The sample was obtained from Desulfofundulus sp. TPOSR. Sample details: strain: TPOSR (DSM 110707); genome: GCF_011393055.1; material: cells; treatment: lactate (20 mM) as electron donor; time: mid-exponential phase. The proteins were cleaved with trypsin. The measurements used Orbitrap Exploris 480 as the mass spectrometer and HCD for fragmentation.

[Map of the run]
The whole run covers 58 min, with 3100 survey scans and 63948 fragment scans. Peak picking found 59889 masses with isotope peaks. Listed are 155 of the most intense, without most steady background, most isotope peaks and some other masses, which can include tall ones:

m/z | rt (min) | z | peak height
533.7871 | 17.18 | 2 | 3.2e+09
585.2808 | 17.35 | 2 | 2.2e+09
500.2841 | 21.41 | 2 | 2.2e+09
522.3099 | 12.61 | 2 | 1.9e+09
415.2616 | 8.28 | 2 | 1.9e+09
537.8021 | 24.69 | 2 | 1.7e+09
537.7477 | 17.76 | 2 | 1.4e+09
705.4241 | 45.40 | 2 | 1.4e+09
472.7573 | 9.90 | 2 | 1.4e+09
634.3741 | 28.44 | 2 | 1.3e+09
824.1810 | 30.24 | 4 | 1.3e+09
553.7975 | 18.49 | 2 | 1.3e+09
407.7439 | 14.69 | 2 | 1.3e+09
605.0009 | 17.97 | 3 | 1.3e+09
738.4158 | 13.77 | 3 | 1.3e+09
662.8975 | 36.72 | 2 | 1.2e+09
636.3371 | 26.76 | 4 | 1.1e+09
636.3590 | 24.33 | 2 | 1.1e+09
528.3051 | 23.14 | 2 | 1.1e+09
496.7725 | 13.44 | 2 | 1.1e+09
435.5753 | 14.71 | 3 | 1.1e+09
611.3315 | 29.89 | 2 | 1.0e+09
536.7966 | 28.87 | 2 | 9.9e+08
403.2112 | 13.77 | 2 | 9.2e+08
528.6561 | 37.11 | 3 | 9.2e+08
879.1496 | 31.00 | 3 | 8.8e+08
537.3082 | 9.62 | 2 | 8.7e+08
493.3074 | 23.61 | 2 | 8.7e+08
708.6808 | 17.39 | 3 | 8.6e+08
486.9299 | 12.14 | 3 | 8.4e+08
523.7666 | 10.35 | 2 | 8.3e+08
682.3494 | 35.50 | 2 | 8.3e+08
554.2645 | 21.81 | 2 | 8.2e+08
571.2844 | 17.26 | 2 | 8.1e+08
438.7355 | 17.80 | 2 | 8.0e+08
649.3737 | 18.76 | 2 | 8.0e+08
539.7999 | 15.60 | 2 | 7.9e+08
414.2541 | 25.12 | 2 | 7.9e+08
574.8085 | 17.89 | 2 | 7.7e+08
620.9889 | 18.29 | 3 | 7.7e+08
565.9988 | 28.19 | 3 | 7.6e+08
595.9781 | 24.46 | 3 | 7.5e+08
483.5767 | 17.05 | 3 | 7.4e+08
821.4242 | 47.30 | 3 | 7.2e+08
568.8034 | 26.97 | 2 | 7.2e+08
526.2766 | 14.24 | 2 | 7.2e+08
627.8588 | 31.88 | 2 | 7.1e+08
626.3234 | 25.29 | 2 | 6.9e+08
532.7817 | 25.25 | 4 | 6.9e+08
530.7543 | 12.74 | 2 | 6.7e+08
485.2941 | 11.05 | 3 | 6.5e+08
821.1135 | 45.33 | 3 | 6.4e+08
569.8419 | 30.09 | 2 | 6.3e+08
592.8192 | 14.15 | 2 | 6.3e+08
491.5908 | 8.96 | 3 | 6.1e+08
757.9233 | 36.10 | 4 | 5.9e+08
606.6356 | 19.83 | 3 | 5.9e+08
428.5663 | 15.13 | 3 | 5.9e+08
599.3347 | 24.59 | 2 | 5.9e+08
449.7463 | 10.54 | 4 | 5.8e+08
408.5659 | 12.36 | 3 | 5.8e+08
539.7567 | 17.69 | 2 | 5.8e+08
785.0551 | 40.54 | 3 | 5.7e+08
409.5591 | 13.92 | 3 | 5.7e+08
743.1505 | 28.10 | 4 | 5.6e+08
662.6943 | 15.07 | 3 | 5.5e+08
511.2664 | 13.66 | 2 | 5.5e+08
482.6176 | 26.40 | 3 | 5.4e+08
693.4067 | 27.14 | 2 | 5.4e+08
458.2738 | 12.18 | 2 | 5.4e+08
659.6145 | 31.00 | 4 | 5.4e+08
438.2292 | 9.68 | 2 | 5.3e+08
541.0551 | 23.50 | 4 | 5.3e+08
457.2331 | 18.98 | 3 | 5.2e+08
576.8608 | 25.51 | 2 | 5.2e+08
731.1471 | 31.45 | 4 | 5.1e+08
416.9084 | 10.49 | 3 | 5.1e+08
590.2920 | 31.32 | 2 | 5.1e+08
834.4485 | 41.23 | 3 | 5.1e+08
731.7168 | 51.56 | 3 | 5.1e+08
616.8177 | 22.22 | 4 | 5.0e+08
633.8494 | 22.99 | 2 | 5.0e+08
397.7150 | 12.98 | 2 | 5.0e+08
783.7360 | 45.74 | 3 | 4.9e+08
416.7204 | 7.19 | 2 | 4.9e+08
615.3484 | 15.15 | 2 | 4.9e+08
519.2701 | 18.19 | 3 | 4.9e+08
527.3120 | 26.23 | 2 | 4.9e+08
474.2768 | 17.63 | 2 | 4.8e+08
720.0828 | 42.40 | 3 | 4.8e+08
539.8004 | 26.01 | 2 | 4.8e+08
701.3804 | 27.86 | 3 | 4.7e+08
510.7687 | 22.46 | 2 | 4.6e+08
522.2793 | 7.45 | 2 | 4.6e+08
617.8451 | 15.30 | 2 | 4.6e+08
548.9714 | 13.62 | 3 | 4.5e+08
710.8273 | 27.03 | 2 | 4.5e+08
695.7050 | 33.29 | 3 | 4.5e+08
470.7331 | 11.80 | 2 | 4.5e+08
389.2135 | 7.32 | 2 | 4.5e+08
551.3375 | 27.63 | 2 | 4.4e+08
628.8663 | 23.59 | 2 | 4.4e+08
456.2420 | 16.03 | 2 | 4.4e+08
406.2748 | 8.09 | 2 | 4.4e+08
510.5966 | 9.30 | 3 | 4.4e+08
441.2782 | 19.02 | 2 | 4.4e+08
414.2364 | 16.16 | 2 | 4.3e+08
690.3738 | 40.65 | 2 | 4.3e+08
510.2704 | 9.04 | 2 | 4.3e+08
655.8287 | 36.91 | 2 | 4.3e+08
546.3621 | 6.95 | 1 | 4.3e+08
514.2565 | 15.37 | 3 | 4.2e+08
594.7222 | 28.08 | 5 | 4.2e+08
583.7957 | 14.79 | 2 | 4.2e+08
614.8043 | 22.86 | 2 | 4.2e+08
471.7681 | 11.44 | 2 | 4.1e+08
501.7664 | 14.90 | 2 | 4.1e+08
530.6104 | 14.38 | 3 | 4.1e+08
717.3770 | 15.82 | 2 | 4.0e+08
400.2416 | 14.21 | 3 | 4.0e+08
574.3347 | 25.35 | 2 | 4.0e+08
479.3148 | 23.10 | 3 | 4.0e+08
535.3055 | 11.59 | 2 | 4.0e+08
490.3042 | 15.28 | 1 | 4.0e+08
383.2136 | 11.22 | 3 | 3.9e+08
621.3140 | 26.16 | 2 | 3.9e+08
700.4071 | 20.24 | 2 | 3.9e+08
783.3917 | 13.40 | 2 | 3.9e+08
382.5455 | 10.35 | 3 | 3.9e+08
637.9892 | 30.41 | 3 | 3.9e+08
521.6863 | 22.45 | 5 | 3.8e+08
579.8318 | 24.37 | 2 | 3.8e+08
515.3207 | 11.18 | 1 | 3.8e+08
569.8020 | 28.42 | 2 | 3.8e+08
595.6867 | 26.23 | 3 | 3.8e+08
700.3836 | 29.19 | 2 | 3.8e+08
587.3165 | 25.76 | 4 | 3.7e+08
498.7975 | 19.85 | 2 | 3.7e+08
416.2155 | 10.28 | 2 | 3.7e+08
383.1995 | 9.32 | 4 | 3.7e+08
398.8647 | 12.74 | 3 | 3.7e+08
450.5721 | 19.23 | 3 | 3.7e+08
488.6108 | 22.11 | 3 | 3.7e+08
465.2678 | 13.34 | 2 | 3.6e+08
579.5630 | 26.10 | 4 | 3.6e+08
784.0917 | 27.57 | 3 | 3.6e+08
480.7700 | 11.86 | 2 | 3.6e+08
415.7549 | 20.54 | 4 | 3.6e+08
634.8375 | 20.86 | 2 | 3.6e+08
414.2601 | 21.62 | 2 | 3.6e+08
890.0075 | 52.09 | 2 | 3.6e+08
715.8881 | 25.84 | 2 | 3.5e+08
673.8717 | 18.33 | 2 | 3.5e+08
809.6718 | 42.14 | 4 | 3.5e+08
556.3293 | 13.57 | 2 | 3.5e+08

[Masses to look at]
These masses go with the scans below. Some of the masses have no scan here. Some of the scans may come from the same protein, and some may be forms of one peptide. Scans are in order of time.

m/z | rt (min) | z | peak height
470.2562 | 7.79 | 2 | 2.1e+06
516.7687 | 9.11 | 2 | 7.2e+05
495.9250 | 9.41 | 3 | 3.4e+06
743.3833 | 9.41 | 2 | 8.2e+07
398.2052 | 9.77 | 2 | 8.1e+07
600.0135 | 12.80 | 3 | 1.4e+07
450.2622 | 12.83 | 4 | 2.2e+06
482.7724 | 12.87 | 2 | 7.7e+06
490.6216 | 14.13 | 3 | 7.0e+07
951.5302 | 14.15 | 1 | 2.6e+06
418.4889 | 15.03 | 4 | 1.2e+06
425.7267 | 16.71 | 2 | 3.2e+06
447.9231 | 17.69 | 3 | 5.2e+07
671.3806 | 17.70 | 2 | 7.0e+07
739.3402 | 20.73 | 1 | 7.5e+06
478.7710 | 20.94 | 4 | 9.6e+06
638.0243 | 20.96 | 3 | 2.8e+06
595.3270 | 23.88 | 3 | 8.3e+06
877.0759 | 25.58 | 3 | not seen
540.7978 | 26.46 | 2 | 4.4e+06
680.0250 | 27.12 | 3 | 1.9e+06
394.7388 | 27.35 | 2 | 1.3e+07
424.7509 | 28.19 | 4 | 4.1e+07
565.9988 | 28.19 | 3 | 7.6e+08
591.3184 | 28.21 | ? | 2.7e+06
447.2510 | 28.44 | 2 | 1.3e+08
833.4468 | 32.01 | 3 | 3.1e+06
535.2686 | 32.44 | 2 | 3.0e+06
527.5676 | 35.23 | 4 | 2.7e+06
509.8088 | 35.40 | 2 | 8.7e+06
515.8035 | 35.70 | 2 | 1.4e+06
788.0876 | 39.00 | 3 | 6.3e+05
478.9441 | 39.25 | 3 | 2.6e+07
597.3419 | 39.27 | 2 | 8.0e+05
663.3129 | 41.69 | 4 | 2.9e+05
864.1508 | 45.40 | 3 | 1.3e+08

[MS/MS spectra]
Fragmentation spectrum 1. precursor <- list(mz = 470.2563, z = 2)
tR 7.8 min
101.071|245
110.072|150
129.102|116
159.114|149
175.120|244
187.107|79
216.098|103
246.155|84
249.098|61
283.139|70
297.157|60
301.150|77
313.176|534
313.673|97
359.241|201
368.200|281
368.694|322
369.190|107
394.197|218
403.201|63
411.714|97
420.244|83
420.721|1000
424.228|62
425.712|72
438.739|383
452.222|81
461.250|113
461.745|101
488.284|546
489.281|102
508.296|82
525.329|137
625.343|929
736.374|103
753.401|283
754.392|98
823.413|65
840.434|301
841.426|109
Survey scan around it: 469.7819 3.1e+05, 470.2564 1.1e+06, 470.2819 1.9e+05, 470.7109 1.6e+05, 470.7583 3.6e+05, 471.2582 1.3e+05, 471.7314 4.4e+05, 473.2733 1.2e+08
Fragment annotation: {"175.120": "y1 +R", "246.155": "y2 +A", "359.241": "y3 +L", "488.284": "y4 +E", "452.222": "b5", "424.228": "a5", "461.250": "parent-H2O++", "461.745": "parent-NH3++", "110.072": "immonium H"}
Top candidate: GHGSLELAR 0.65; alternatively another sequence or form 0.35

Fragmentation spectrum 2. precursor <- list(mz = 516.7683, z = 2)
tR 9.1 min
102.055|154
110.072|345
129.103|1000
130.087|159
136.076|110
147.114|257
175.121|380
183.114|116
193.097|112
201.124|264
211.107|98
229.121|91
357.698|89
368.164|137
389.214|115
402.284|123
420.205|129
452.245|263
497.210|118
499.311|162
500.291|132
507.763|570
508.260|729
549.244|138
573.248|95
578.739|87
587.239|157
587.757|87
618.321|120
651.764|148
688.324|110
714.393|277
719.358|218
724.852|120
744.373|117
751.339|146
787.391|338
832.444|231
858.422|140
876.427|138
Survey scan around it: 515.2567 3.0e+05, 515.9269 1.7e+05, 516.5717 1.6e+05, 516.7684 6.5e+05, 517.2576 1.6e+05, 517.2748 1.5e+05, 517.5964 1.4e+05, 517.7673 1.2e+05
Fragment annotation: {"175.121": "y1 +R", "420.205": "y3 +MN", "549.244": "y4 +E", "452.245": "y7++ +VVR", "229.121": "b2 +EV", "744.373": "b6", "858.422": "b7 +N", "688.324": "y5-NH3", "787.391": "y6-NH3", "211.107": "b2-H2O", "102.055": "a1", "201.124": "a2", "507.763": "parent-H2O++", "508.260": "parent-NH3++"}
Top candidate: EVVREMNR 0.90

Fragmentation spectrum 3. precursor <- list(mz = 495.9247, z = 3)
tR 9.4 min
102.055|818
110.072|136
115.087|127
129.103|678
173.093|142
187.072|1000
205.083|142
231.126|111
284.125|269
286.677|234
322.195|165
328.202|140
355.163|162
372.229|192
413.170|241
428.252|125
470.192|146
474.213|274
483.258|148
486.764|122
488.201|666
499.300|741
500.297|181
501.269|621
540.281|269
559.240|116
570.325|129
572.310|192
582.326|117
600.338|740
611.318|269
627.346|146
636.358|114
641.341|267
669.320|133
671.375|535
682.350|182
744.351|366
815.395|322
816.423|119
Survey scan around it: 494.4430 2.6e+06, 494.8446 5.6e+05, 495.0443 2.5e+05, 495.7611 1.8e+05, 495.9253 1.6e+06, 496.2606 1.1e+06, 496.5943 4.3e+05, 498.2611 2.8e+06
Fragment annotation: {"205.083": "y2 +EG", "488.201": "y5 +PGE", "559.240": "y6 +A", "744.351": "y8 +GK", "815.395": "y9 +A", "173.093": "b2 +TA", "372.229": "b4 +KA", "501.269": "b5 +E", "600.338": "b6 +V", "671.375": "b7 +A", "641.341": "b14++", "187.072": "y2-H2O", "470.192": "y5-H2O", "669.320": "y7-H2O", "483.258": "b5-H2O", "582.326": "b6-H2O", "284.125": "int(PGE)", "328.202": "int(AAGK)", "355.163": "int(APGE)", "413.170": "int(PGEE)", "428.252": "int(KAEV)", "102.055": "immonium E"}
Top candidate: TAKAEVAAGKAPGEEG 0.99

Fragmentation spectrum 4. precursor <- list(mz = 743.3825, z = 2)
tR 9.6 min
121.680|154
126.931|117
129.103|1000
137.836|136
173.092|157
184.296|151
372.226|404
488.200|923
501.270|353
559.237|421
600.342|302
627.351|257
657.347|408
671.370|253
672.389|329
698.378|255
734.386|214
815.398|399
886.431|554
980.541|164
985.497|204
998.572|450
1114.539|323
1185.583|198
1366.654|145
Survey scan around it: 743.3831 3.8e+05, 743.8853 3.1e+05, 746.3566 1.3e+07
Same neutral mass as scan 3, at another charge and at about the same time. Recurring here: scan 3's b2, b4, b5, b6, b7, y5, y6 and y9.
Fragment annotation: {"488.200": "y5", "559.237": "y6 +A", "815.398": "y9 +AGK", "886.431": "y10 +A", "985.497": "y11 +V", "1114.539": "y12 +E", "1185.583": "y13 +A", "657.347": "y14++ +K", "173.092": "b2 +TA", "372.226": "b4 +KA", "501.270": "b5 +E", "600.342": "b6 +V", "671.370": "b7 +A", "998.572": "b11", "980.541": "b11-H2O", "734.386": "parent-H2O++"}
Top candidate: TAKAEVAAGKAPGEEG 0.99

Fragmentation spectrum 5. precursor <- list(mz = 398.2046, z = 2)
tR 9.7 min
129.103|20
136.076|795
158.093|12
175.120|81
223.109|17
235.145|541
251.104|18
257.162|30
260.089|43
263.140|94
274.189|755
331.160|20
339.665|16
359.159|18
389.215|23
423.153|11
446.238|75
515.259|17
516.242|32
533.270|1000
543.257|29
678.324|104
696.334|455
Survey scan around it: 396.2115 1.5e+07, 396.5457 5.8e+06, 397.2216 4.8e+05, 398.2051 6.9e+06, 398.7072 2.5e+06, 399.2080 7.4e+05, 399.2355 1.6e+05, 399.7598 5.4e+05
Fragment annotation: {"175.120": "y1 +R", "274.189": "y2 +V", "389.215": "y3 +D", "446.238": "y4 +G", "533.270": "y5 +S", "696.334": "y6 +Y", "263.140": "b2 +VY", "158.093": "y1-NH3", "257.162": "y2-NH3", "515.259": "y5-H2O", "516.242": "y5-NH3", "678.324": "y6-H2O", "339.665": "y6-H2O++", "235.145": "a2", "223.109": "int(YS-CO)", "251.104": "int(YS)", "260.089": "int(SGD)", "359.159": "int(SGDV)", "423.153": "int(YSGD)", "136.076": "immonium Y"}
Top candidate: VYSGDVR 0.99

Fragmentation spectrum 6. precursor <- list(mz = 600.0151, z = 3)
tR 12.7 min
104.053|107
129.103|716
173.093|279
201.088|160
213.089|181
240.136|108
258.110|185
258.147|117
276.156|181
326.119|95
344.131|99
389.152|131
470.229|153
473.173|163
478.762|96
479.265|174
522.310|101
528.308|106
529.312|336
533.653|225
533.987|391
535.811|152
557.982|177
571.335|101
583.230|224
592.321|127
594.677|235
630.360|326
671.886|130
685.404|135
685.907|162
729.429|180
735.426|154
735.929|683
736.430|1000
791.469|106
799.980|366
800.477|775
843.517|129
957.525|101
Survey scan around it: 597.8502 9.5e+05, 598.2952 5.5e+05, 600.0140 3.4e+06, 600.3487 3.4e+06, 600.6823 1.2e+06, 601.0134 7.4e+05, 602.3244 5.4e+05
Fragment annotation: {"529.312": "y4", "630.360": "y5 +T", "729.429": "y6 +V", "735.426": "y12++", "201.088": "b2 +AE", "478.762": "b8++", "129.103": "y1-H2O", "173.093": "a2"}
Top candidate: AEKTQRLEIVTPERK 0.90

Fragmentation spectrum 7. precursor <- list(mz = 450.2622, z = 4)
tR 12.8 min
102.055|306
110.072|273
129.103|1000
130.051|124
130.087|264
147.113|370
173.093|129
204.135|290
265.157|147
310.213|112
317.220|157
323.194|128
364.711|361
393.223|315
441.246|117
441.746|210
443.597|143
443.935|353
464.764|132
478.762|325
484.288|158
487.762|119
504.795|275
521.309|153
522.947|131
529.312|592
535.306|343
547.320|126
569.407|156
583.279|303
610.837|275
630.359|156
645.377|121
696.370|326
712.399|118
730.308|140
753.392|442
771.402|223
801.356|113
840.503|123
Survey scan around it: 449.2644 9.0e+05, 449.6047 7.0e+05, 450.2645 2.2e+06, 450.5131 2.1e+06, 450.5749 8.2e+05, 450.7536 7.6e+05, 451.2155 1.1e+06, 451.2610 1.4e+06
Same neutral mass as scan 6, at another charge and at about the same time. The peaks in common include scan 6's b8++, y4 and y5.
Fragment annotation: {"147.113": "y1 +K", "529.312": "y4 +PER", "265.157": "y4++", "630.359": "y5 +T", "478.762": "b8++", "535.306": "b9++ +I", "129.103": "y1-H2O", "130.087": "y1-NH3", "712.399": "y6-NH3", "173.093": "a2", "102.055": "immonium E"}
Top candidate: AEKTQRLEIVTPERK 0.90

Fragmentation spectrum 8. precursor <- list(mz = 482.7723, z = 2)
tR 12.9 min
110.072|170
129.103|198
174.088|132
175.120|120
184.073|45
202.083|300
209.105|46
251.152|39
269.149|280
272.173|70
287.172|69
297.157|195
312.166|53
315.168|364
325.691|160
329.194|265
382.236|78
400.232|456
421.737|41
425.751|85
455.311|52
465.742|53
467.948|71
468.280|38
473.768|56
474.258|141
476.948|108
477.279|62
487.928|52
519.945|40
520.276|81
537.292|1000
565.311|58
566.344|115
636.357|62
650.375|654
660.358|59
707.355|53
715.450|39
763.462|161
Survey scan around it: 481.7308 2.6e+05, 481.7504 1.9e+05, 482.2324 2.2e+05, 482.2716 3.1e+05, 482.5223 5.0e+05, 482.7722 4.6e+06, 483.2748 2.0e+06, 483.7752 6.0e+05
Fragment annotation: {"175.120": "y1 +R", "329.194": "y3 +PG", "400.232": "y4 +A", "537.292": "y5 +H", "269.149": "y5++", "650.375": "y6 +I", "325.691": "y6++", "763.462": "y7 +I", "382.236": "y7++", "425.751": "y8++ +S", "202.083": "b2 +NS", "315.168": "b3 +I", "565.311": "b5 +IH", "312.166": "y3-NH3", "184.073": "b2-H2O", "297.157": "b3-H2O", "174.088": "a2", "287.172": "a3", "473.768": "parent-H2O++", "474.258": "parent-NH3++", "209.105": "int(HA)", "251.152": "int(IH)", "110.072": "immonium H"}
Top candidate: NSIIHAPGR 0.99

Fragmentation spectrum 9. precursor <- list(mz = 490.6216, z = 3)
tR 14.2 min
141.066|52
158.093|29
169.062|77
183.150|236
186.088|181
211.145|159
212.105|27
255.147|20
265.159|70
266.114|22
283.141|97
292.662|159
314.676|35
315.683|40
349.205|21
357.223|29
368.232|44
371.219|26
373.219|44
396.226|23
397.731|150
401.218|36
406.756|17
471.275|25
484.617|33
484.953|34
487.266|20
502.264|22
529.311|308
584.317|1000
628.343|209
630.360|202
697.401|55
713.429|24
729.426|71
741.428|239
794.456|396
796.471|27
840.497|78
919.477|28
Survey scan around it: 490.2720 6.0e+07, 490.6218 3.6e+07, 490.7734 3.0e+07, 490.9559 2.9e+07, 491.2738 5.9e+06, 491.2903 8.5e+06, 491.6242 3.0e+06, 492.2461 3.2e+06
Compared with scan 7, the neutral mass is about 328.18 Da lighter. Recurring here: that scan's y4, y4++ and y5. Moved by the same mass, divided by the ion's charge: scan 7's b8++ to 314.676 (b5++ here), b9++ to 371.219 (b6++ here).
Fragment annotation: {"529.311": "y4", "265.159": "y4++", "630.360": "y5 +T", "315.683": "y5++", "729.426": "y6 +V", "628.343": "b5", "314.676": "b5++", "741.428": "b6 +I", "371.219": "b6++", "840.497": "b7 +V", "471.275": "b8++ +T", "212.105": "b2-H2O", "713.429": "a6", "484.617": "parent-H2O+++", "484.953": "parent-H2O+++ 13C"}
Top candidate: TQRLEIVTPERK 0.90
Looks chimeric with: ANPLPNPTR, 2+, precursor 490.27. Ions: b2 186.088, b3 283.141, y3 373.219, b4 396.226, y4 487.266, y5 584.317, y6 697.401, y7 794.456

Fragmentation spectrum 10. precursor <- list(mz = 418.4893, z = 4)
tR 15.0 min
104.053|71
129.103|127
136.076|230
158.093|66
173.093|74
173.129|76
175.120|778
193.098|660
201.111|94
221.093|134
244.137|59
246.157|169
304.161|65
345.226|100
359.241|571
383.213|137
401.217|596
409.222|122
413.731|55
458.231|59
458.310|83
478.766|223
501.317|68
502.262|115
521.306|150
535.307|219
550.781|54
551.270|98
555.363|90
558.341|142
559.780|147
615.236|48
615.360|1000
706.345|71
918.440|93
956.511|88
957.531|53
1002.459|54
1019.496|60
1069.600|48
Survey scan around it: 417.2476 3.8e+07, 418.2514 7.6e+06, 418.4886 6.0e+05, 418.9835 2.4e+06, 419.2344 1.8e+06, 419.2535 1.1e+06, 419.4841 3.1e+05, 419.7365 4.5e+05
Fragment annotation: {"175.120": "y1 +R", "304.161": "y2 +E", "401.217": "y3 +P", "201.111": "y3++", "502.262": "y4 +T", "956.511": "b8", "478.766": "b8++", "1069.600": "b9 +I", "535.307": "b9++", "158.093": "y1-NH3", "173.093": "a2", "413.731": "parent-H2O++++"}
Top candidate: AEKTQRLEIVTPER picked at isotope +1 0.90

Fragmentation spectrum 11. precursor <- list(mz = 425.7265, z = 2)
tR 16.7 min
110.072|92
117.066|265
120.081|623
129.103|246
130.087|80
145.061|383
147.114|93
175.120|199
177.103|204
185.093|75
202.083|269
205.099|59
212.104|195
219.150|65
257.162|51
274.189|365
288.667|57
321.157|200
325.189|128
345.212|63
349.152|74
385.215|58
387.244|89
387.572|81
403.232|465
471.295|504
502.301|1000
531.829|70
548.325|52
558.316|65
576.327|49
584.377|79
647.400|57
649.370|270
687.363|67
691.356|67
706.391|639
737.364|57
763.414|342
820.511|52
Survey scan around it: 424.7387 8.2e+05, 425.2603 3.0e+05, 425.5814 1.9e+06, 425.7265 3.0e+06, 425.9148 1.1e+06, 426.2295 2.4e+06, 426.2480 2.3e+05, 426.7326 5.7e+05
Fragment annotation: {"175.120": "y1 +R", "274.189": "y2 +V", "403.232": "y3 +E", "502.301": "y4 +V", "649.370": "y5 +F", "325.189": "y5++", "706.391": "y6 +G", "763.414": "y7 +G", "145.061": "b2 +SG", "202.083": "b3 +G", "349.152": "b4 +F", "257.162": "y2-NH3", "117.066": "a2", "321.157": "a4", "177.103": "int(GF-CO)", "205.099": "int(GF)", "120.081": "immonium F"}
Top candidate: SGGFVEVR 0.99

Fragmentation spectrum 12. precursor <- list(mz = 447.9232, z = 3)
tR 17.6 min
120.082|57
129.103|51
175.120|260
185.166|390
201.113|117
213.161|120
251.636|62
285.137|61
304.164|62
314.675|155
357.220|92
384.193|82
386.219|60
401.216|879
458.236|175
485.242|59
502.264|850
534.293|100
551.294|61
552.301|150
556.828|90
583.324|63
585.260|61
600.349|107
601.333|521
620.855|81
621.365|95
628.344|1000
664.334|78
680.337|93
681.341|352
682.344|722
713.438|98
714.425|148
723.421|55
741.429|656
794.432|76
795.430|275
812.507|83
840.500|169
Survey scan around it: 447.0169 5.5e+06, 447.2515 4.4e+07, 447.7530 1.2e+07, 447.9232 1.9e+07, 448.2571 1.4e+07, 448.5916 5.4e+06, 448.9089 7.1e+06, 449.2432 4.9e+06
Against scan 9, the neutral mass is about 128.10 Da lighter. Shared peaks include scan 9's b5, b5++, b6 and b7. Moved by the same mass, divided by the ion's charge: scan 9's y4 to 401.216 (y3 here), y4++ to 201.113 (y3++ here), y5 to 502.264 (y4 here), y5++ to 251.636 (y4++ here), y6 to 601.333 (y5 here).
Fragment annotation: {"175.120": "y1 +R", "304.164": "y2 +E", "401.216": "y3 +P", "201.113": "y3++", "502.264": "y4 +T", "251.636": "y4++", "601.333": "y5 +V", "714.425": "y6 +I", "556.828": "y9++ +RLE", "620.855": "y10++ +Q", "386.219": "b3 +TQR", "628.344": "b5 +LE", "314.675": "b5++", "741.429": "b6 +I", "840.500": "b7 +V", "384.193": "y3-NH3", "485.242": "y4-NH3", "583.324": "y5-H2O", "723.421": "b6-H2O", "600.349": "a5", "713.438": "a6", "812.507": "a7", "185.166": "int(IV-CO)", "213.161": "int(IV)"}
Top candidate: TQRLEIVTPER 0.99

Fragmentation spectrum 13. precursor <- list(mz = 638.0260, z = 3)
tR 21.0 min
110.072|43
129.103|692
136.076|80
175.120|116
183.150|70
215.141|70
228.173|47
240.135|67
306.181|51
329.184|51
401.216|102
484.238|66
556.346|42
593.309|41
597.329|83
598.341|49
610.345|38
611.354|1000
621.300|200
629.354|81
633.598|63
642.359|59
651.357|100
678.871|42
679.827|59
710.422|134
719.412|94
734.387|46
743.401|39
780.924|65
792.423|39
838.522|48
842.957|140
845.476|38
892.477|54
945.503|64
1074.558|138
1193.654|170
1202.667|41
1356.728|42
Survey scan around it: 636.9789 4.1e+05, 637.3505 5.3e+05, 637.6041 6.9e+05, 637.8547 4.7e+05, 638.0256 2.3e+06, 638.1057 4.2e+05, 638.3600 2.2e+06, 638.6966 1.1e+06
Fragment annotation: {"175.120": "y1 +R", "401.216": "y3 +PE", "611.354": "y5 +PL", "306.181": "y5++", "710.422": "y6 +V", "838.522": "y7 +K", "1193.654": "y10 +PEE", "597.329": "y10++", "1356.728": "y11 +Y", "678.871": "y11++", "792.423": "y13++ +VQ", "842.957": "y14++ +T", "892.477": "y15++ +V", "228.173": "b2 +KV", "556.346": "b5 +TVQ", "719.412": "b6 +Y", "945.503": "b8 +PE", "1074.558": "b9 +E", "651.357": "b11++ +KV", "734.387": "y12-NH3++", "593.309": "b10-NH3++", "642.359": "b11-H2O++", "329.184": "int(TVQ)", "136.076": "immonium Y"}
Top candidate: KVTVQYPEEKVPLPER 0.99

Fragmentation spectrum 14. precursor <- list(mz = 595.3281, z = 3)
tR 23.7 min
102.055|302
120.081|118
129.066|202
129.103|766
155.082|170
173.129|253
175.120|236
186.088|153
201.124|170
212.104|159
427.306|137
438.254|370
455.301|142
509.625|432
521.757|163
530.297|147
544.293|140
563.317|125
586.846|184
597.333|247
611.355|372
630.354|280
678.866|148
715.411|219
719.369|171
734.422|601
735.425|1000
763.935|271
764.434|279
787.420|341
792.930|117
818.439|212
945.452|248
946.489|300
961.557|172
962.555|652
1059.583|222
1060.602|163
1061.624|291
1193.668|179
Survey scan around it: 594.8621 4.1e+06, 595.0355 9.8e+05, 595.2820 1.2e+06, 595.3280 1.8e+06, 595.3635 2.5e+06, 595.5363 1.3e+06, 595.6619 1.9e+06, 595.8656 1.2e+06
Relative to scan 13, this peptide measures about 128.09 Da lighter. The peaks in common include scan 13's y1, y5, y10, y10++ and y11++.
Fragment annotation: {"175.120": "y1 +R", "611.355": "y5", "1193.668": "y10", "597.333": "y10++", "678.866": "y11++ +Y", "201.124": "b2 +VT", "173.129": "a2", "102.055": "immonium E"}
Top candidate: VTVQYPEEKVPLPER 0.90

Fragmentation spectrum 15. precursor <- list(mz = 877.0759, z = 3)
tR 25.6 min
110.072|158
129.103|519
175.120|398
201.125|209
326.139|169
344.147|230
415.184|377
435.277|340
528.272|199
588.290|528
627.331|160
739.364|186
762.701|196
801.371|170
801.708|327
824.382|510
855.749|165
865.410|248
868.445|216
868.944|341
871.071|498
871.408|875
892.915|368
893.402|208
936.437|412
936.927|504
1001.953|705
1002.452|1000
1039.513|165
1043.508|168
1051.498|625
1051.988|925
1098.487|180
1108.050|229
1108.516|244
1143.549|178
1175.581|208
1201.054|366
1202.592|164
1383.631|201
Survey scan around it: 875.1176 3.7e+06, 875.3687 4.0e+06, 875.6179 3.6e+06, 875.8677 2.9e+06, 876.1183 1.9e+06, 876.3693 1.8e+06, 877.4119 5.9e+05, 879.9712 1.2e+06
Fragment annotation: {"175.120": "y1 +R", "435.277": "y3 +FL", "1175.581": "y10", "588.290": "y10++", "824.382": "y14++", "892.915": "y15++ +H", "936.437": "y16++ +S", "1001.953": "y17++ +M", "1051.498": "y18++ +V", "1143.549": "y20++ +AL", "762.701": "y20+++", "1201.054": "y21++ +D", "344.147": "b3 +EVD", "415.184": "b4 +A", "528.272": "b5 +L", "627.331": "b6 +V", "1039.513": "b10", "326.139": "b3-H2O", "201.125": "a2", "871.071": "parent-H2O+++", "871.408": "parent-NH3+++", "110.072": "immonium H", "1002.452": "y17++ 13C"}
Top candidate: EVDALVMSHGHYDHSGGMRDFLR 0.99

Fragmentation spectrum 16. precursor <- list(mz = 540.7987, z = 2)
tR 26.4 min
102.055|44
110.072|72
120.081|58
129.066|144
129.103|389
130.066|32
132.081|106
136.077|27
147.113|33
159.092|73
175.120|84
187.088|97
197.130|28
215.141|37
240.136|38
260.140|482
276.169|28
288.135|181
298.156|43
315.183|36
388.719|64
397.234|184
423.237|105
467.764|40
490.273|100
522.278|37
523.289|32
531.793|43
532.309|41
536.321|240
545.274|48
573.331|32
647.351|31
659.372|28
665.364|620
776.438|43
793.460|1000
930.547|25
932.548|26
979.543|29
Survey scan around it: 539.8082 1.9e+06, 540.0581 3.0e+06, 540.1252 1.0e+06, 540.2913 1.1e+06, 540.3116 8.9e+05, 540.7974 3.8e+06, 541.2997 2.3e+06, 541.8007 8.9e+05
Fragment annotation: {"175.120": "y1 +R", "276.169": "y2 +T", "423.237": "y3 +F", "536.321": "y4 +L", "665.364": "y5 +E", "793.460": "y6 +K", "397.234": "y6++", "979.543": "y7 +W", "490.273": "y7++", "288.135": "b2 +TW", "545.274": "b4 +KE", "647.351": "y5-H2O", "776.438": "y6-NH3", "388.719": "y6-NH3++", "260.140": "a2", "531.793": "parent-H2O++", "315.183": "int(WK)", "102.055": "immonium E", "120.081": "immonium F", "159.092": "immonium W"}
Top candidate: TWKELFTR 0.99

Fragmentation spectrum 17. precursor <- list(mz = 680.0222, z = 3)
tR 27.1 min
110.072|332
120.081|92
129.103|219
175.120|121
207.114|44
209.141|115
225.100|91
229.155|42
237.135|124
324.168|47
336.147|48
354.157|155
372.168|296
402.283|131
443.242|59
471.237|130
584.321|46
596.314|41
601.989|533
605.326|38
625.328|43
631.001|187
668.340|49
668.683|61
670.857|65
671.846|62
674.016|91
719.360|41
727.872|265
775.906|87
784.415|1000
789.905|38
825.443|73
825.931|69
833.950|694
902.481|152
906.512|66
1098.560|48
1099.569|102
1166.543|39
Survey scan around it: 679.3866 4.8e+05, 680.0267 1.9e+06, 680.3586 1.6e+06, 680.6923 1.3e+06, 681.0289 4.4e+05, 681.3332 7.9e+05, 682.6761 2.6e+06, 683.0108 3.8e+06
Fragment annotation: {"175.120": "y1 +R", "402.283": "y3 +KV", "605.326": "y9++", "670.857": "y10++ +M", "727.872": "y11++ +N", "784.415": "y12++ +I", "833.950": "y13++ +V", "902.481": "y14++ +H", "601.989": "y14+++", "631.001": "y15+++ +S", "372.168": "b3 +FSH", "471.237": "b4 +V", "584.321": "b5 +I", "719.360": "y11-NH3++", "775.906": "y12-NH3++", "825.443": "y13-NH3++", "354.157": "b3-H2O", "207.114": "a2", "443.242": "a4", "674.016": "parent-H2O+++", "209.141": "int(HV-CO)", "225.100": "int(SH)", "237.135": "int(HV)", "324.168": "int(SHV)", "110.072": "immonium H", "120.081": "immonium F"}
Top candidate: FSHVINMNQFFRDKVR 0.99

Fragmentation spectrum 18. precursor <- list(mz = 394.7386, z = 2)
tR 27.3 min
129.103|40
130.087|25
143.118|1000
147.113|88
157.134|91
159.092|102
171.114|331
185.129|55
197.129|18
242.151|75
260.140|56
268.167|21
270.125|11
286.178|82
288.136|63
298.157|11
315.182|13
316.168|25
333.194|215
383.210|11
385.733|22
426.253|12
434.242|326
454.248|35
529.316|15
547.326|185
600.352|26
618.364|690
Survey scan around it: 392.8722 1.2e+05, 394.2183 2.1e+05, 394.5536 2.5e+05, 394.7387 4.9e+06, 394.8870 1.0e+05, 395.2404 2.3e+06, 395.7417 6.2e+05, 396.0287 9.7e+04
Fragment annotation: {"147.113": "y1 +K", "333.194": "y2 +W", "434.242": "y3 +T", "547.326": "y4 +I", "618.364": "y5 +A", "171.114": "b2 +GL", "242.151": "b3 +A", "129.103": "y1-H2O", "130.087": "y1-NH3", "315.182": "y2-H2O", "316.168": "y2-NH3", "529.316": "y4-H2O", "600.352": "y5-H2O", "143.118": "a2", "385.733": "parent-H2O++", "157.134": "int(LA-CO)", "185.129": "int(LA)", "260.140": "int(TW-CO)", "268.167": "int(AIT-H2O)", "270.125": "int(TW-H2O)", "286.178": "int(AIT)", "288.136": "int(TW)", "159.092": "immonium W"}
Top candidate: GLAITWK 0.90

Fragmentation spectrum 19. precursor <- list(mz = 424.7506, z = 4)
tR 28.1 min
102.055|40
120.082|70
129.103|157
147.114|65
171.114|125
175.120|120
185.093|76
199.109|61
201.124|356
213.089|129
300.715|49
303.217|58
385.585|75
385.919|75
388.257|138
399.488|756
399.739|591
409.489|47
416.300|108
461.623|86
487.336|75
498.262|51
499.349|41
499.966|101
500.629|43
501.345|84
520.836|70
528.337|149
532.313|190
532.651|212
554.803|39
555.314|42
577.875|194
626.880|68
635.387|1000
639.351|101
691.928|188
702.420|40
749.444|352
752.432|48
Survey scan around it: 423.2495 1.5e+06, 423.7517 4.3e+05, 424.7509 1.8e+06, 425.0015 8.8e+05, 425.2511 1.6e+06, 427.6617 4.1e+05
Fragment annotation: {"175.120": "y1 +R", "303.217": "y2 +K", "416.300": "y3 +L", "487.336": "y4 +A", "300.715": "y5++ +L", "528.337": "y9++", "577.875": "y10++ +V", "385.585": "y10+++", "635.387": "y11++ +D", "691.928": "y12++ +I", "461.623": "y12+++", "749.444": "y13++ +D", "499.966": "y13+++", "532.313": "y14+++ +P", "399.488": "y14++++", "199.109": "b2 +TP", "626.880": "y11-NH3++", "752.432": "b14-H2O++", "171.114": "a2", "185.093": "int(PD-CO)", "213.089": "int(PD)", "102.055": "immonium E", "385.919": "y10+++ 13C", "399.739": "y14++++ 13C", "532.651": "y14+++ 13C"}
Top candidate: TPDIDVVRAELALKR 0.99

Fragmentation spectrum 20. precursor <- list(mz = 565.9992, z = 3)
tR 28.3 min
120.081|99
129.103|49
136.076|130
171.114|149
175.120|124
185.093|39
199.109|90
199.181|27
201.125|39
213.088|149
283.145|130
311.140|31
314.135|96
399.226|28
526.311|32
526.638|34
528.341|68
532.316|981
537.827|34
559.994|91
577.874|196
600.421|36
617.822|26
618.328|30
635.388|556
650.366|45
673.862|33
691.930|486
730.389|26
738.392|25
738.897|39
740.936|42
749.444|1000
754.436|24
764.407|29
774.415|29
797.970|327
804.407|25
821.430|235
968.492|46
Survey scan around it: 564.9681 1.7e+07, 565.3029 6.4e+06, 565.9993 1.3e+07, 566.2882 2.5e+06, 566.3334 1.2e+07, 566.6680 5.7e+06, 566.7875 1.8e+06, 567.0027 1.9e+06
Same neutral mass as scan 19, in a different charge state and at about the same time. Shared peaks include scan 19's b2, y1, y9++, y10++, y11++, y12++, y13++ and y14+++.
Fragment annotation: {"175.120": "y1 +R", "600.421": "y5", "528.341": "y9++", "577.874": "y10++ +V", "635.388": "y11++ +D", "691.930": "y12++ +I", "749.444": "y13++ +D", "797.970": "y14++ +P", "532.316": "y14+++", "199.109": "b2 +TP", "314.135": "b3 +D", "740.936": "y13-NH3++", "171.114": "a2", "559.994": "parent-H2O+++", "185.093": "int(PD-CO)", "213.088": "int(PD)"}
Top candidate: TPDIDVVRAELALKR 0.99

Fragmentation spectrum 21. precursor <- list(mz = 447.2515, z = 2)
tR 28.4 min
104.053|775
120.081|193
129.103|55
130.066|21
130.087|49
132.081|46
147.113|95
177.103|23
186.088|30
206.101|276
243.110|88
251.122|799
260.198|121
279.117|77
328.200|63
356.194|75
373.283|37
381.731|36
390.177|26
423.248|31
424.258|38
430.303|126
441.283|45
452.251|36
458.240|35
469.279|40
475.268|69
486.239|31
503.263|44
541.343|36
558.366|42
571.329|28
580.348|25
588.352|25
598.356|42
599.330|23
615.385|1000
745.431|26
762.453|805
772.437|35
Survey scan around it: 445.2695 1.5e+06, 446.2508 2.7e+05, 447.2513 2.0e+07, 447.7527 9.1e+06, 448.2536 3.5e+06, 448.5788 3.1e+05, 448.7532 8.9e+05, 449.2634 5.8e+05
Fragment annotation: {"147.113": "y1 +K", "260.198": "y2 +L", "373.283": "y3 +L", "430.303": "y4 +G", "558.366": "y5 +Q", "615.385": "y6 +G", "762.453": "y7 +F", "381.731": "y7++", "279.117": "b2 +MF", "129.103": "y1-H2O", "130.087": "y1-NH3", "598.356": "y6-NH3", "745.431": "y7-NH3", "251.122": "a2", "186.088": "int(GQ)", "243.110": "int(GQG)", "356.194": "int(GQGL)", "390.177": "int(FGQG)", "104.053": "immonium M", "120.081": "immonium F"}
Top candidate: MFGQGLLK 0.99

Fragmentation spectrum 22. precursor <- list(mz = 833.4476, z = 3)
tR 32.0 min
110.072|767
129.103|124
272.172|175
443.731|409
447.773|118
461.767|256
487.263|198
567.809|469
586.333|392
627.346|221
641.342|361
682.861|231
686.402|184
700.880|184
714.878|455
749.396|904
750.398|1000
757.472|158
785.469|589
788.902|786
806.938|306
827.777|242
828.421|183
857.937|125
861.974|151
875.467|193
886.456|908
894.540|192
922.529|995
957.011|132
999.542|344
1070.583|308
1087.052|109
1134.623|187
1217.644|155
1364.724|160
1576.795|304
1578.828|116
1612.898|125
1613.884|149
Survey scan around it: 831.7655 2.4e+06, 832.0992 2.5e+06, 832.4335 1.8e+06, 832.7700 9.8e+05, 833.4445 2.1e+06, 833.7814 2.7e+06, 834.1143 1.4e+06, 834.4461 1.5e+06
Fragment annotation: {"272.172": "y2 +PR", "487.263": "y4 +SQ", "586.333": "y5 +V", "749.396": "y6 +Y", "886.456": "y7 +H", "443.731": "y7++", "999.542": "y8 +L", "1070.583": "y9 +A", "1217.644": "y10 +F", "1364.724": "y11 +F", "682.861": "y11++", "1576.795": "y13 +PD", "788.902": "y13++", "686.402": "b6", "785.469": "b7 +V", "922.529": "b8 +H", "461.767": "b8++", "567.809": "b10++ +PD", "641.342": "b11++ +F", "714.878": "b12++ +F", "750.398": "b13++ +A", "806.938": "b14++ +L", "875.467": "b15++ +H", "757.472": "a7", "894.540": "a8", "110.072": "immonium H"}
Top candidate: GRLPVYVHPDFFALHYVSQPR 0.99

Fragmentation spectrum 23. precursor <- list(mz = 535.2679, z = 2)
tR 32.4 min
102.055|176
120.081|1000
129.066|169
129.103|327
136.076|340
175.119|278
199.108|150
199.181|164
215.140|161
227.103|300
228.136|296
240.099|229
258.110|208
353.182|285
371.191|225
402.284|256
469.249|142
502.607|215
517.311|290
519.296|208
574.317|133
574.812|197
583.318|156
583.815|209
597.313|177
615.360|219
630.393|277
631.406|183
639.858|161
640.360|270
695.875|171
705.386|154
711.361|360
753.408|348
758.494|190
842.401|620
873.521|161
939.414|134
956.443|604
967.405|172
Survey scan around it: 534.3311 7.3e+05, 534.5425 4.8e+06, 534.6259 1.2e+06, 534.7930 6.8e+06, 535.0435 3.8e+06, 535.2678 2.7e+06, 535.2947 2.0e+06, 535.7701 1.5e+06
Fragment annotation: {"175.119": "y1 +R", "469.249": "y3 +FF", "597.313": "y4 +Q", "711.361": "y5 +N", "842.401": "y6 +M", "956.443": "y7 +N", "228.136": "b2 +IN", "939.414": "y7-NH3", "120.081": "immonium F"}
Top candidate: INMNQFFR 0.99

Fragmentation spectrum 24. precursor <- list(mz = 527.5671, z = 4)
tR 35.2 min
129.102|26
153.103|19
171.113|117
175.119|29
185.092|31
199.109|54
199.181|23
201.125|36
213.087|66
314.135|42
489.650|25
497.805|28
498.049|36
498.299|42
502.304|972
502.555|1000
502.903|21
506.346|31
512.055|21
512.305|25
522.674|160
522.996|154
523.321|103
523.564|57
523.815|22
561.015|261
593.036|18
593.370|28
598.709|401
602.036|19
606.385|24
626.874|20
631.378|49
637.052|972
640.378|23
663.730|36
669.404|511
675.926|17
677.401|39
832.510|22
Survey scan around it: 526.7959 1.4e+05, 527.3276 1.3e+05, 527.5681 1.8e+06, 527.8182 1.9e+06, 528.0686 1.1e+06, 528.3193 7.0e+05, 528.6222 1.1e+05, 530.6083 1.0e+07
Relative to scan 20, the neutral mass is about 411.26 Da heavier. The peaks in common include scan 20's b2, b3 and y1. Moved by the same mass, divided by the ion's charge: that scan's y14+++ to 669.404 (y18+++ here).
Fragment annotation: {"175.119": "y1 +R", "506.346": "y9++", "606.385": "y11++ +AE", "489.650": "y13+++ +VR", "522.674": "y14+++ +V", "561.015": "y15+++ +D", "598.709": "y16+++ +I", "637.052": "y17+++ +D", "669.404": "y18+++ +P", "502.304": "y18++++", "199.109": "b2 +TP", "314.135": "b3 +D", "675.926": "y12-NH3++", "832.510": "y15-NH3++", "171.113": "a2", "185.092": "int(PD-CO)", "213.087": "int(PD)", "502.555": "y18++++ 13C"}
Top candidate: TPDIDVVRAELALKRALAR 0.95

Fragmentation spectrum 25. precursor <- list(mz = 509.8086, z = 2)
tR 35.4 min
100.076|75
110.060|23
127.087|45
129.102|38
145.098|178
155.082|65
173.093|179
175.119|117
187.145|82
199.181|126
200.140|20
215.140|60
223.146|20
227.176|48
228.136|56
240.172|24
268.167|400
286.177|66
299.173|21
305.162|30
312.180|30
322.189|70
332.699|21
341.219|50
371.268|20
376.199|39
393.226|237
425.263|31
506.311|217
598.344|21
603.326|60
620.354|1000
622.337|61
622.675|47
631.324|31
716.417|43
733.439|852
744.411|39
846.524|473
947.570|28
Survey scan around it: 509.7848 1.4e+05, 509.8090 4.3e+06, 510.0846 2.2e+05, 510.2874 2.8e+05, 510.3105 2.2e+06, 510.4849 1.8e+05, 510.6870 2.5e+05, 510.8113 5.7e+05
Fragment annotation: {"175.119": "y1 +R", "322.189": "y2 +F", "393.226": "y3 +A", "506.311": "y4 +I", "620.354": "y5 +N", "733.439": "y6 +L", "846.524": "y7 +L", "947.570": "y8 +T", "173.093": "b2 +AT", "286.177": "b3 +L", "305.162": "y2-NH3", "376.199": "y3-NH3", "603.326": "y5-NH3", "716.417": "y6-NH3", "155.082": "b2-H2O", "268.167": "b3-H2O", "145.098": "a2", "187.145": "int(TL-CO)", "199.181": "int(LL-CO)", "200.140": "int(LN-CO)", "215.140": "int(TL)", "227.176": "int(LL)", "228.136": "int(LN)", "299.173": "int(NIA)", "341.219": "int(LLN)"}
Top candidate: ATLLNIAFR 0.99

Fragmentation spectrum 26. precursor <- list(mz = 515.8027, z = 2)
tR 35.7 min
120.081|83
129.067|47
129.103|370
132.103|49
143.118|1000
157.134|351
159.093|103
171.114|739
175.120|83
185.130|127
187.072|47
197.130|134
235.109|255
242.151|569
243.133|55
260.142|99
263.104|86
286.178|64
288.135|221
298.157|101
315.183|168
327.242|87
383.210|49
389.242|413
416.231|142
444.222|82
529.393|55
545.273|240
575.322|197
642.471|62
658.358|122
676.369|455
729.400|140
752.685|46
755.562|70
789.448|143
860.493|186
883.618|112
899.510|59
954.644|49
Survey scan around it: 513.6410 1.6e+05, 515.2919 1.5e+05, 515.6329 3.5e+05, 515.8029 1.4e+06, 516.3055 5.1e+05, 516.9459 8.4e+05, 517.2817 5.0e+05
Relative to scan 18, the neutral mass is about 242.13 Da heavier. Shared peaks include that scan's b2 and b3. Moved by the same mass: that scan's y1 to 389.242 (y3 here), y2 to 575.322 (y4 here), y3 to 676.369 (y5 here), y4 to 789.448 (y6 here), y5 to 860.493 (y7 here).
Fragment annotation: {"132.103": "y1 +L", "389.242": "y3 +KE", "575.322": "y4 +W", "676.369": "y5 +T", "789.448": "y6 +I", "860.493": "y7 +A", "171.114": "b2 +GL", "242.151": "b3 +A", "899.510": "b8", "243.133": "y2-H2O", "658.358": "y5-H2O", "143.118": "a2", "157.134": "int(LA-CO)", "185.130": "int(LA)", "260.142": "int(TW-CO)", "286.178": "int(AIT)", "288.135": "int(TW)", "315.183": "int(WK)", "416.231": "int(TWK)", "545.273": "int(TWKE)", "159.093": "immonium W"}
Top candidate: GLAITWKEL 0.99

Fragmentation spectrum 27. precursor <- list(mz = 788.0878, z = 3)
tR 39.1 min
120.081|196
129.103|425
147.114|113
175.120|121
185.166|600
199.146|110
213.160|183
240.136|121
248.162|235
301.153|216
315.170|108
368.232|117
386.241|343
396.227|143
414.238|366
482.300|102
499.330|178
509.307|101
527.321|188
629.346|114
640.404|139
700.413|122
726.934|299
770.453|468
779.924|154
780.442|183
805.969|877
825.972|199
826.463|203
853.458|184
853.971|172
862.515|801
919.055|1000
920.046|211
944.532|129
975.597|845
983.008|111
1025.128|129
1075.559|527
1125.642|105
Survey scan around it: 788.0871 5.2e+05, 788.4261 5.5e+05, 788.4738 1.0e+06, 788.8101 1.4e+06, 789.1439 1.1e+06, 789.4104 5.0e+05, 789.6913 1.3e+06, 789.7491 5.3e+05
Fragment annotation: {"175.120": "y1 +R", "700.413": "y6", "944.532": "y8 +MI", "779.924": "y14++", "853.458": "y15++ +F", "983.008": "y17++ +QM", "1075.559": "y20++ +GGA", "213.160": "b2 +LV", "185.166": "a2", "120.081": "immonium F"}
Top candidate: LVGGAQMFSGLDNKMILNIGQR 0.90
Looks chimeric with: LGSGVILLASPVGERVNLVAAVTK, 3+, precursor 788.47. Ions: y1 147.114, y2 248.162, b4 315.170, b5 414.238, b6 527.321, b7 640.404

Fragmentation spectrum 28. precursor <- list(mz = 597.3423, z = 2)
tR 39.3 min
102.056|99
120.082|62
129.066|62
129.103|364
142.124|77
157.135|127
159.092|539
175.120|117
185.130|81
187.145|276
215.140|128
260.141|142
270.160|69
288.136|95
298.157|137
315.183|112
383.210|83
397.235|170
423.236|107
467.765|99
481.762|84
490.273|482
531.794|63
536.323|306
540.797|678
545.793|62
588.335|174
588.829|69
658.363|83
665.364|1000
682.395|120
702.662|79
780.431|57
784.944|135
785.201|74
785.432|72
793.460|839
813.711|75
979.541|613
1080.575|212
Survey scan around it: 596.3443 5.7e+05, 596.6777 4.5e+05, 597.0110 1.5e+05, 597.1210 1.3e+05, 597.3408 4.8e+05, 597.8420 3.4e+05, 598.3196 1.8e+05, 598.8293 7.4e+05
Relative to scan 16, this peptide measures about 113.09 Da heavier. The peaks in common include scan 16's y1, y3, y4, y5, y6, y6++, y7 and y7++. Moved by the same mass: scan 16's b4 to 658.363 (b5 here).
Fragment annotation: {"175.120": "y1 +R", "423.236": "y3 +FT", "536.323": "y4 +L", "665.364": "y5 +E", "793.460": "y6 +K", "397.235": "y6++", "979.541": "y7 +W", "490.273": "y7++", "1080.575": "y8 +T", "540.797": "y8++", "215.140": "b2 +IT", "658.363": "b5 +WKE", "481.762": "y7-NH3++", "531.794": "y8-H2O++", "383.210": "b3-H2O", "187.145": "a2", "588.335": "parent-H2O++", "588.829": "parent-NH3++", "260.141": "int(TW-CO)", "288.136": "int(TW)", "315.183": "int(WK)", "102.056": "immonium E", "120.082": "immonium F", "159.092": "immonium W"}
Top candidate: ITWKELFTR 0.99

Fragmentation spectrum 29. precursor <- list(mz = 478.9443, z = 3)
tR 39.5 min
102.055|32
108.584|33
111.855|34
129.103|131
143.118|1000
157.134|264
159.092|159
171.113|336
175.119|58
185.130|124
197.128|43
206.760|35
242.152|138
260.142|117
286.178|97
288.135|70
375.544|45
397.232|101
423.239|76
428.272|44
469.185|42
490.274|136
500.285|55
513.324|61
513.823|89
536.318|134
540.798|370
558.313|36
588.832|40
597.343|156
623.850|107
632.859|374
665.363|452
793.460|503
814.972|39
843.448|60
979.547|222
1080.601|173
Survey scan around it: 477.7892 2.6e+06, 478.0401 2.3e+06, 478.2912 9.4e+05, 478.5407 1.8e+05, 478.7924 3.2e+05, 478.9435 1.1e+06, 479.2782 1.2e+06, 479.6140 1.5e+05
Compared with scan 28, this peptide measures about 241.14 Da heavier. Recurring here: that scan's y3, y4, y5, y6, y6++, y7, y7++ and y8++.
Fragment annotation: {"175.119": "y1 +R", "423.239": "y3 +FT", "536.318": "y4 +L", "665.363": "y5 +E", "793.460": "y6 +K", "397.232": "y6++", "979.547": "y7 +W", "490.274": "y7++", "1080.601": "y8 +T", "540.798": "y8++", "597.343": "y9++ +I", "632.859": "y10++ +A", "171.113": "b2 +GL", "242.152": "b3 +A", "588.832": "y9-NH3++", "623.850": "y10-H2O++", "143.118": "a2", "157.134": "int(LA-CO)", "185.130": "int(LA)", "260.142": "int(TW-CO)", "286.178": "int(AIT)", "288.135": "int(TW)", "102.055": "immonium E", "159.092": "immonium W"}
Top candidate: GLAITWKELFTR 0.99

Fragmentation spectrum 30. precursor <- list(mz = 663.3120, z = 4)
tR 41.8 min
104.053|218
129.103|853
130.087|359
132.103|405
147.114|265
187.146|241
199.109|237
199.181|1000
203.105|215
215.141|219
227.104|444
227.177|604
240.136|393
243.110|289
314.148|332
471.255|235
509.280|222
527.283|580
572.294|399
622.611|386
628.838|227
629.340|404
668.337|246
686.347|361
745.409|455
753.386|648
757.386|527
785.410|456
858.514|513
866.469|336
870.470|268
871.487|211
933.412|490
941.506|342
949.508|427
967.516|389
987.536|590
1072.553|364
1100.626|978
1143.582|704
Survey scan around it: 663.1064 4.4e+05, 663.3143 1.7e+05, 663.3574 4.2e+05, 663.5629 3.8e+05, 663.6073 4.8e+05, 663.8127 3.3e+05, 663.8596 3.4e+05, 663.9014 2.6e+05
Fragment annotation: -
Top candidate: none found

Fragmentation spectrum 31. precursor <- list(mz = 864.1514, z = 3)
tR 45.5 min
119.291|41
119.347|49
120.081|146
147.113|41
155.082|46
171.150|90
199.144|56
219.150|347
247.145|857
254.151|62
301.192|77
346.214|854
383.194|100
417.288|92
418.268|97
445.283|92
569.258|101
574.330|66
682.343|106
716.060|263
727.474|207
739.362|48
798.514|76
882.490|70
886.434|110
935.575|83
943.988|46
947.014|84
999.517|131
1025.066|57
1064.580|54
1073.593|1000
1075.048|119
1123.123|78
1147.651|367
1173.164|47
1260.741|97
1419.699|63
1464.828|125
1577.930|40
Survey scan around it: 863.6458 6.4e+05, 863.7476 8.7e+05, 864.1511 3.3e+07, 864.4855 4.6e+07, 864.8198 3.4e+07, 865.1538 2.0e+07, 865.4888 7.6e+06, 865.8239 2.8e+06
Fragment annotation: {"147.113": "y1 +K", "418.268": "y4 +SAL", "727.474": "y7 +PLV", "798.514": "y8 +A", "935.575": "y9 +H", "1147.651": "y11 +PD", "574.330": "y11++", "1260.741": "y12 +L", "1464.828": "y14 +GF", "882.490": "y17++ +GEL", "947.014": "y18++ +E", "1025.066": "y20++ +GV", "1073.593": "y21++ +P", "1123.123": "y22++ +V", "247.145": "b2 +FV", "346.214": "b3 +V", "445.283": "b4 +V", "1064.580": "y21-H2O++", "219.150": "a2", "417.288": "a4", "155.082": "int(PG)", "171.150": "int(VV-CO)", "199.144": "int(VV)", "254.151": "int(VPG)", "383.194": "int(PGVE)", "569.258": "int(PGVEGE)", "120.081": "immonium F"}
Top candidate: FVVVPGVEGELGFLPDHAPLVSALK 0.99

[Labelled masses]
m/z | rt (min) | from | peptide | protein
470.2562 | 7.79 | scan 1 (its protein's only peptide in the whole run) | GHGSLELAR (uncertain) | HAD-IC family P-type ATPase (A0A6N7IVD2), if the peptide is right (rests on one peptide)
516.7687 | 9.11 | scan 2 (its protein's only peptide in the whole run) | EVVREMNR | Membrane dipeptidase (A0A1M6B967) (rests on one peptide)
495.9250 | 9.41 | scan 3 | TAKAEVAAGKAPGEEG | NADH-quinone oxidoreductase subunit I (A0A1M6KW33)
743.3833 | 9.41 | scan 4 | TAKAEVAAGKAPGEEG | NADH-quinone oxidoreductase subunit I (A0A1M6KW33)
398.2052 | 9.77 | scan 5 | VYSGDVR | atpC
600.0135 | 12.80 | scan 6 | AEKTQRLEIVTPERK | atpC
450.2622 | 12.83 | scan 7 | AEKTQRLEIVTPERK | atpC
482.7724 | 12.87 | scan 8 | NSIIHAPGR | NTP transferase domain-containing protein (A0A6N7IWE3)
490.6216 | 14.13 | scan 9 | TQRLEIVTPERK | atpC
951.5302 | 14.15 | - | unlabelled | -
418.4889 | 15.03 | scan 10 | AEKTQRLEIVTPER picked at isotope +1 | atpC
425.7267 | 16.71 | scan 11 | SGGFVEVR | atpC
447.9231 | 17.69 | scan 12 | TQRLEIVTPER | atpC
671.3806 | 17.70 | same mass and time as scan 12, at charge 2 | TQRLEIVTPER | atpC
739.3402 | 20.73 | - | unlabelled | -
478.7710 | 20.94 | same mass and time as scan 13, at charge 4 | KVTVQYPEEKVPLPER | NADH-quinone oxidoreductase subunit I (A0A1M6KW33)
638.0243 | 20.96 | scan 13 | KVTVQYPEEKVPLPER | NADH-quinone oxidoreductase subunit I (A0A1M6KW33)
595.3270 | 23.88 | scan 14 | VTVQYPEEKVPLPER | NADH-quinone oxidoreductase subunit I (A0A1M6KW33)
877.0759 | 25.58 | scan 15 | EVDALVMSHGHYDHSGGMRDFLR | 7,8-dihydropterin-6-yl-methyl-4-(Beta-D-ribofuranosyl)aminobenzene 5'-phosphate synthase (A0A1M6JQZ3)
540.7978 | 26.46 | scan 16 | TWKELFTR | NADH-quinone oxidoreductase subunit I (A0A1M6KW33)
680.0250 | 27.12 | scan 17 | FSHVINMNQFFRDKVR | NADH-quinone oxidoreductase subunit I (A0A1M6KW33)
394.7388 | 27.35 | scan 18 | GLAITWK | NADH-quinone oxidoreductase subunit I (A0A1M6KW33)
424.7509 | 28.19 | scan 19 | TPDIDVVRAELALKR | atpC
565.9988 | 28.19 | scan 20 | TPDIDVVRAELALKR | atpC
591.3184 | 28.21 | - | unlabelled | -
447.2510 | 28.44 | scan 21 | MFGQGLLK | NADH-quinone oxidoreductase subunit I (A0A1M6KW33)
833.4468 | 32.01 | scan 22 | GRLPVYVHPDFFALHYVSQPR | 7,8-dihydropterin-6-yl-methyl-4-(Beta-D-ribofuranosyl)aminobenzene 5'-phosphate synthase (A0A1M6JQZ3)
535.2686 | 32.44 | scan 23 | INMNQFFR | NADH-quinone oxidoreductase subunit I (A0A1M6KW33)
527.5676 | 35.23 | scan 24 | TPDIDVVRAELALKRALAR | atpC
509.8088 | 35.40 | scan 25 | ATLLNIAFR | Uncharacterized protein (A0A1M6G6D5)
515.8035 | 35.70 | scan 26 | GLAITWKEL | NADH-quinone oxidoreductase subunit I (A0A1M6KW33)
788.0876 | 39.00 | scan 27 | LVGGAQMFSGLDNKMILNIGQR | cheD
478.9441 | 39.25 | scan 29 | GLAITWKELFTR | NADH-quinone oxidoreductase subunit I (A0A1M6KW33)
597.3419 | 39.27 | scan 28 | ITWKELFTR | NADH-quinone oxidoreductase subunit I (A0A1M6KW33)
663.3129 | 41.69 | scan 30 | unlabelled | -
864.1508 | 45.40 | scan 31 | FVVVPGVEGELGFLPDHAPLVSALK | atpC

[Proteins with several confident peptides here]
- Scans 3, 4, 13, 14, 16, 17, 18, 21, 23, 26, 28 and 29: 11 peptides of NADH-quinone oxidoreductase subunit I (SAMN02745219_02984, A0A1M6KW33, Desulfofundulus thermosubterraneus). These scans cover residues 1-36, 103-118 and 150-165 of its 165 residues.
- Scans 5, 6, 7, 9, 10, 11, 12, 19, 20, 24 and 31: 9 peptides of ATP synthase epsilon chain (atpC, A0A1M6HP96, Desulfofundulus thermosubterraneus). These scans cover residues 2-48, 66-73 and 110-128 of its 133 residues.
- Scans 15 and 22: 2 peptides of 7,8-dihydropterin-6-yl-methyl-4-(Beta-D-ribofuranosyl)aminobenzene 5'-phosphate synthase (SAMN02745219_02672, A0A1M6JQZ3, Desulfofundulus thermosubterraneus). These scans cover residues 58-80 and 83-103 of its 282 residues.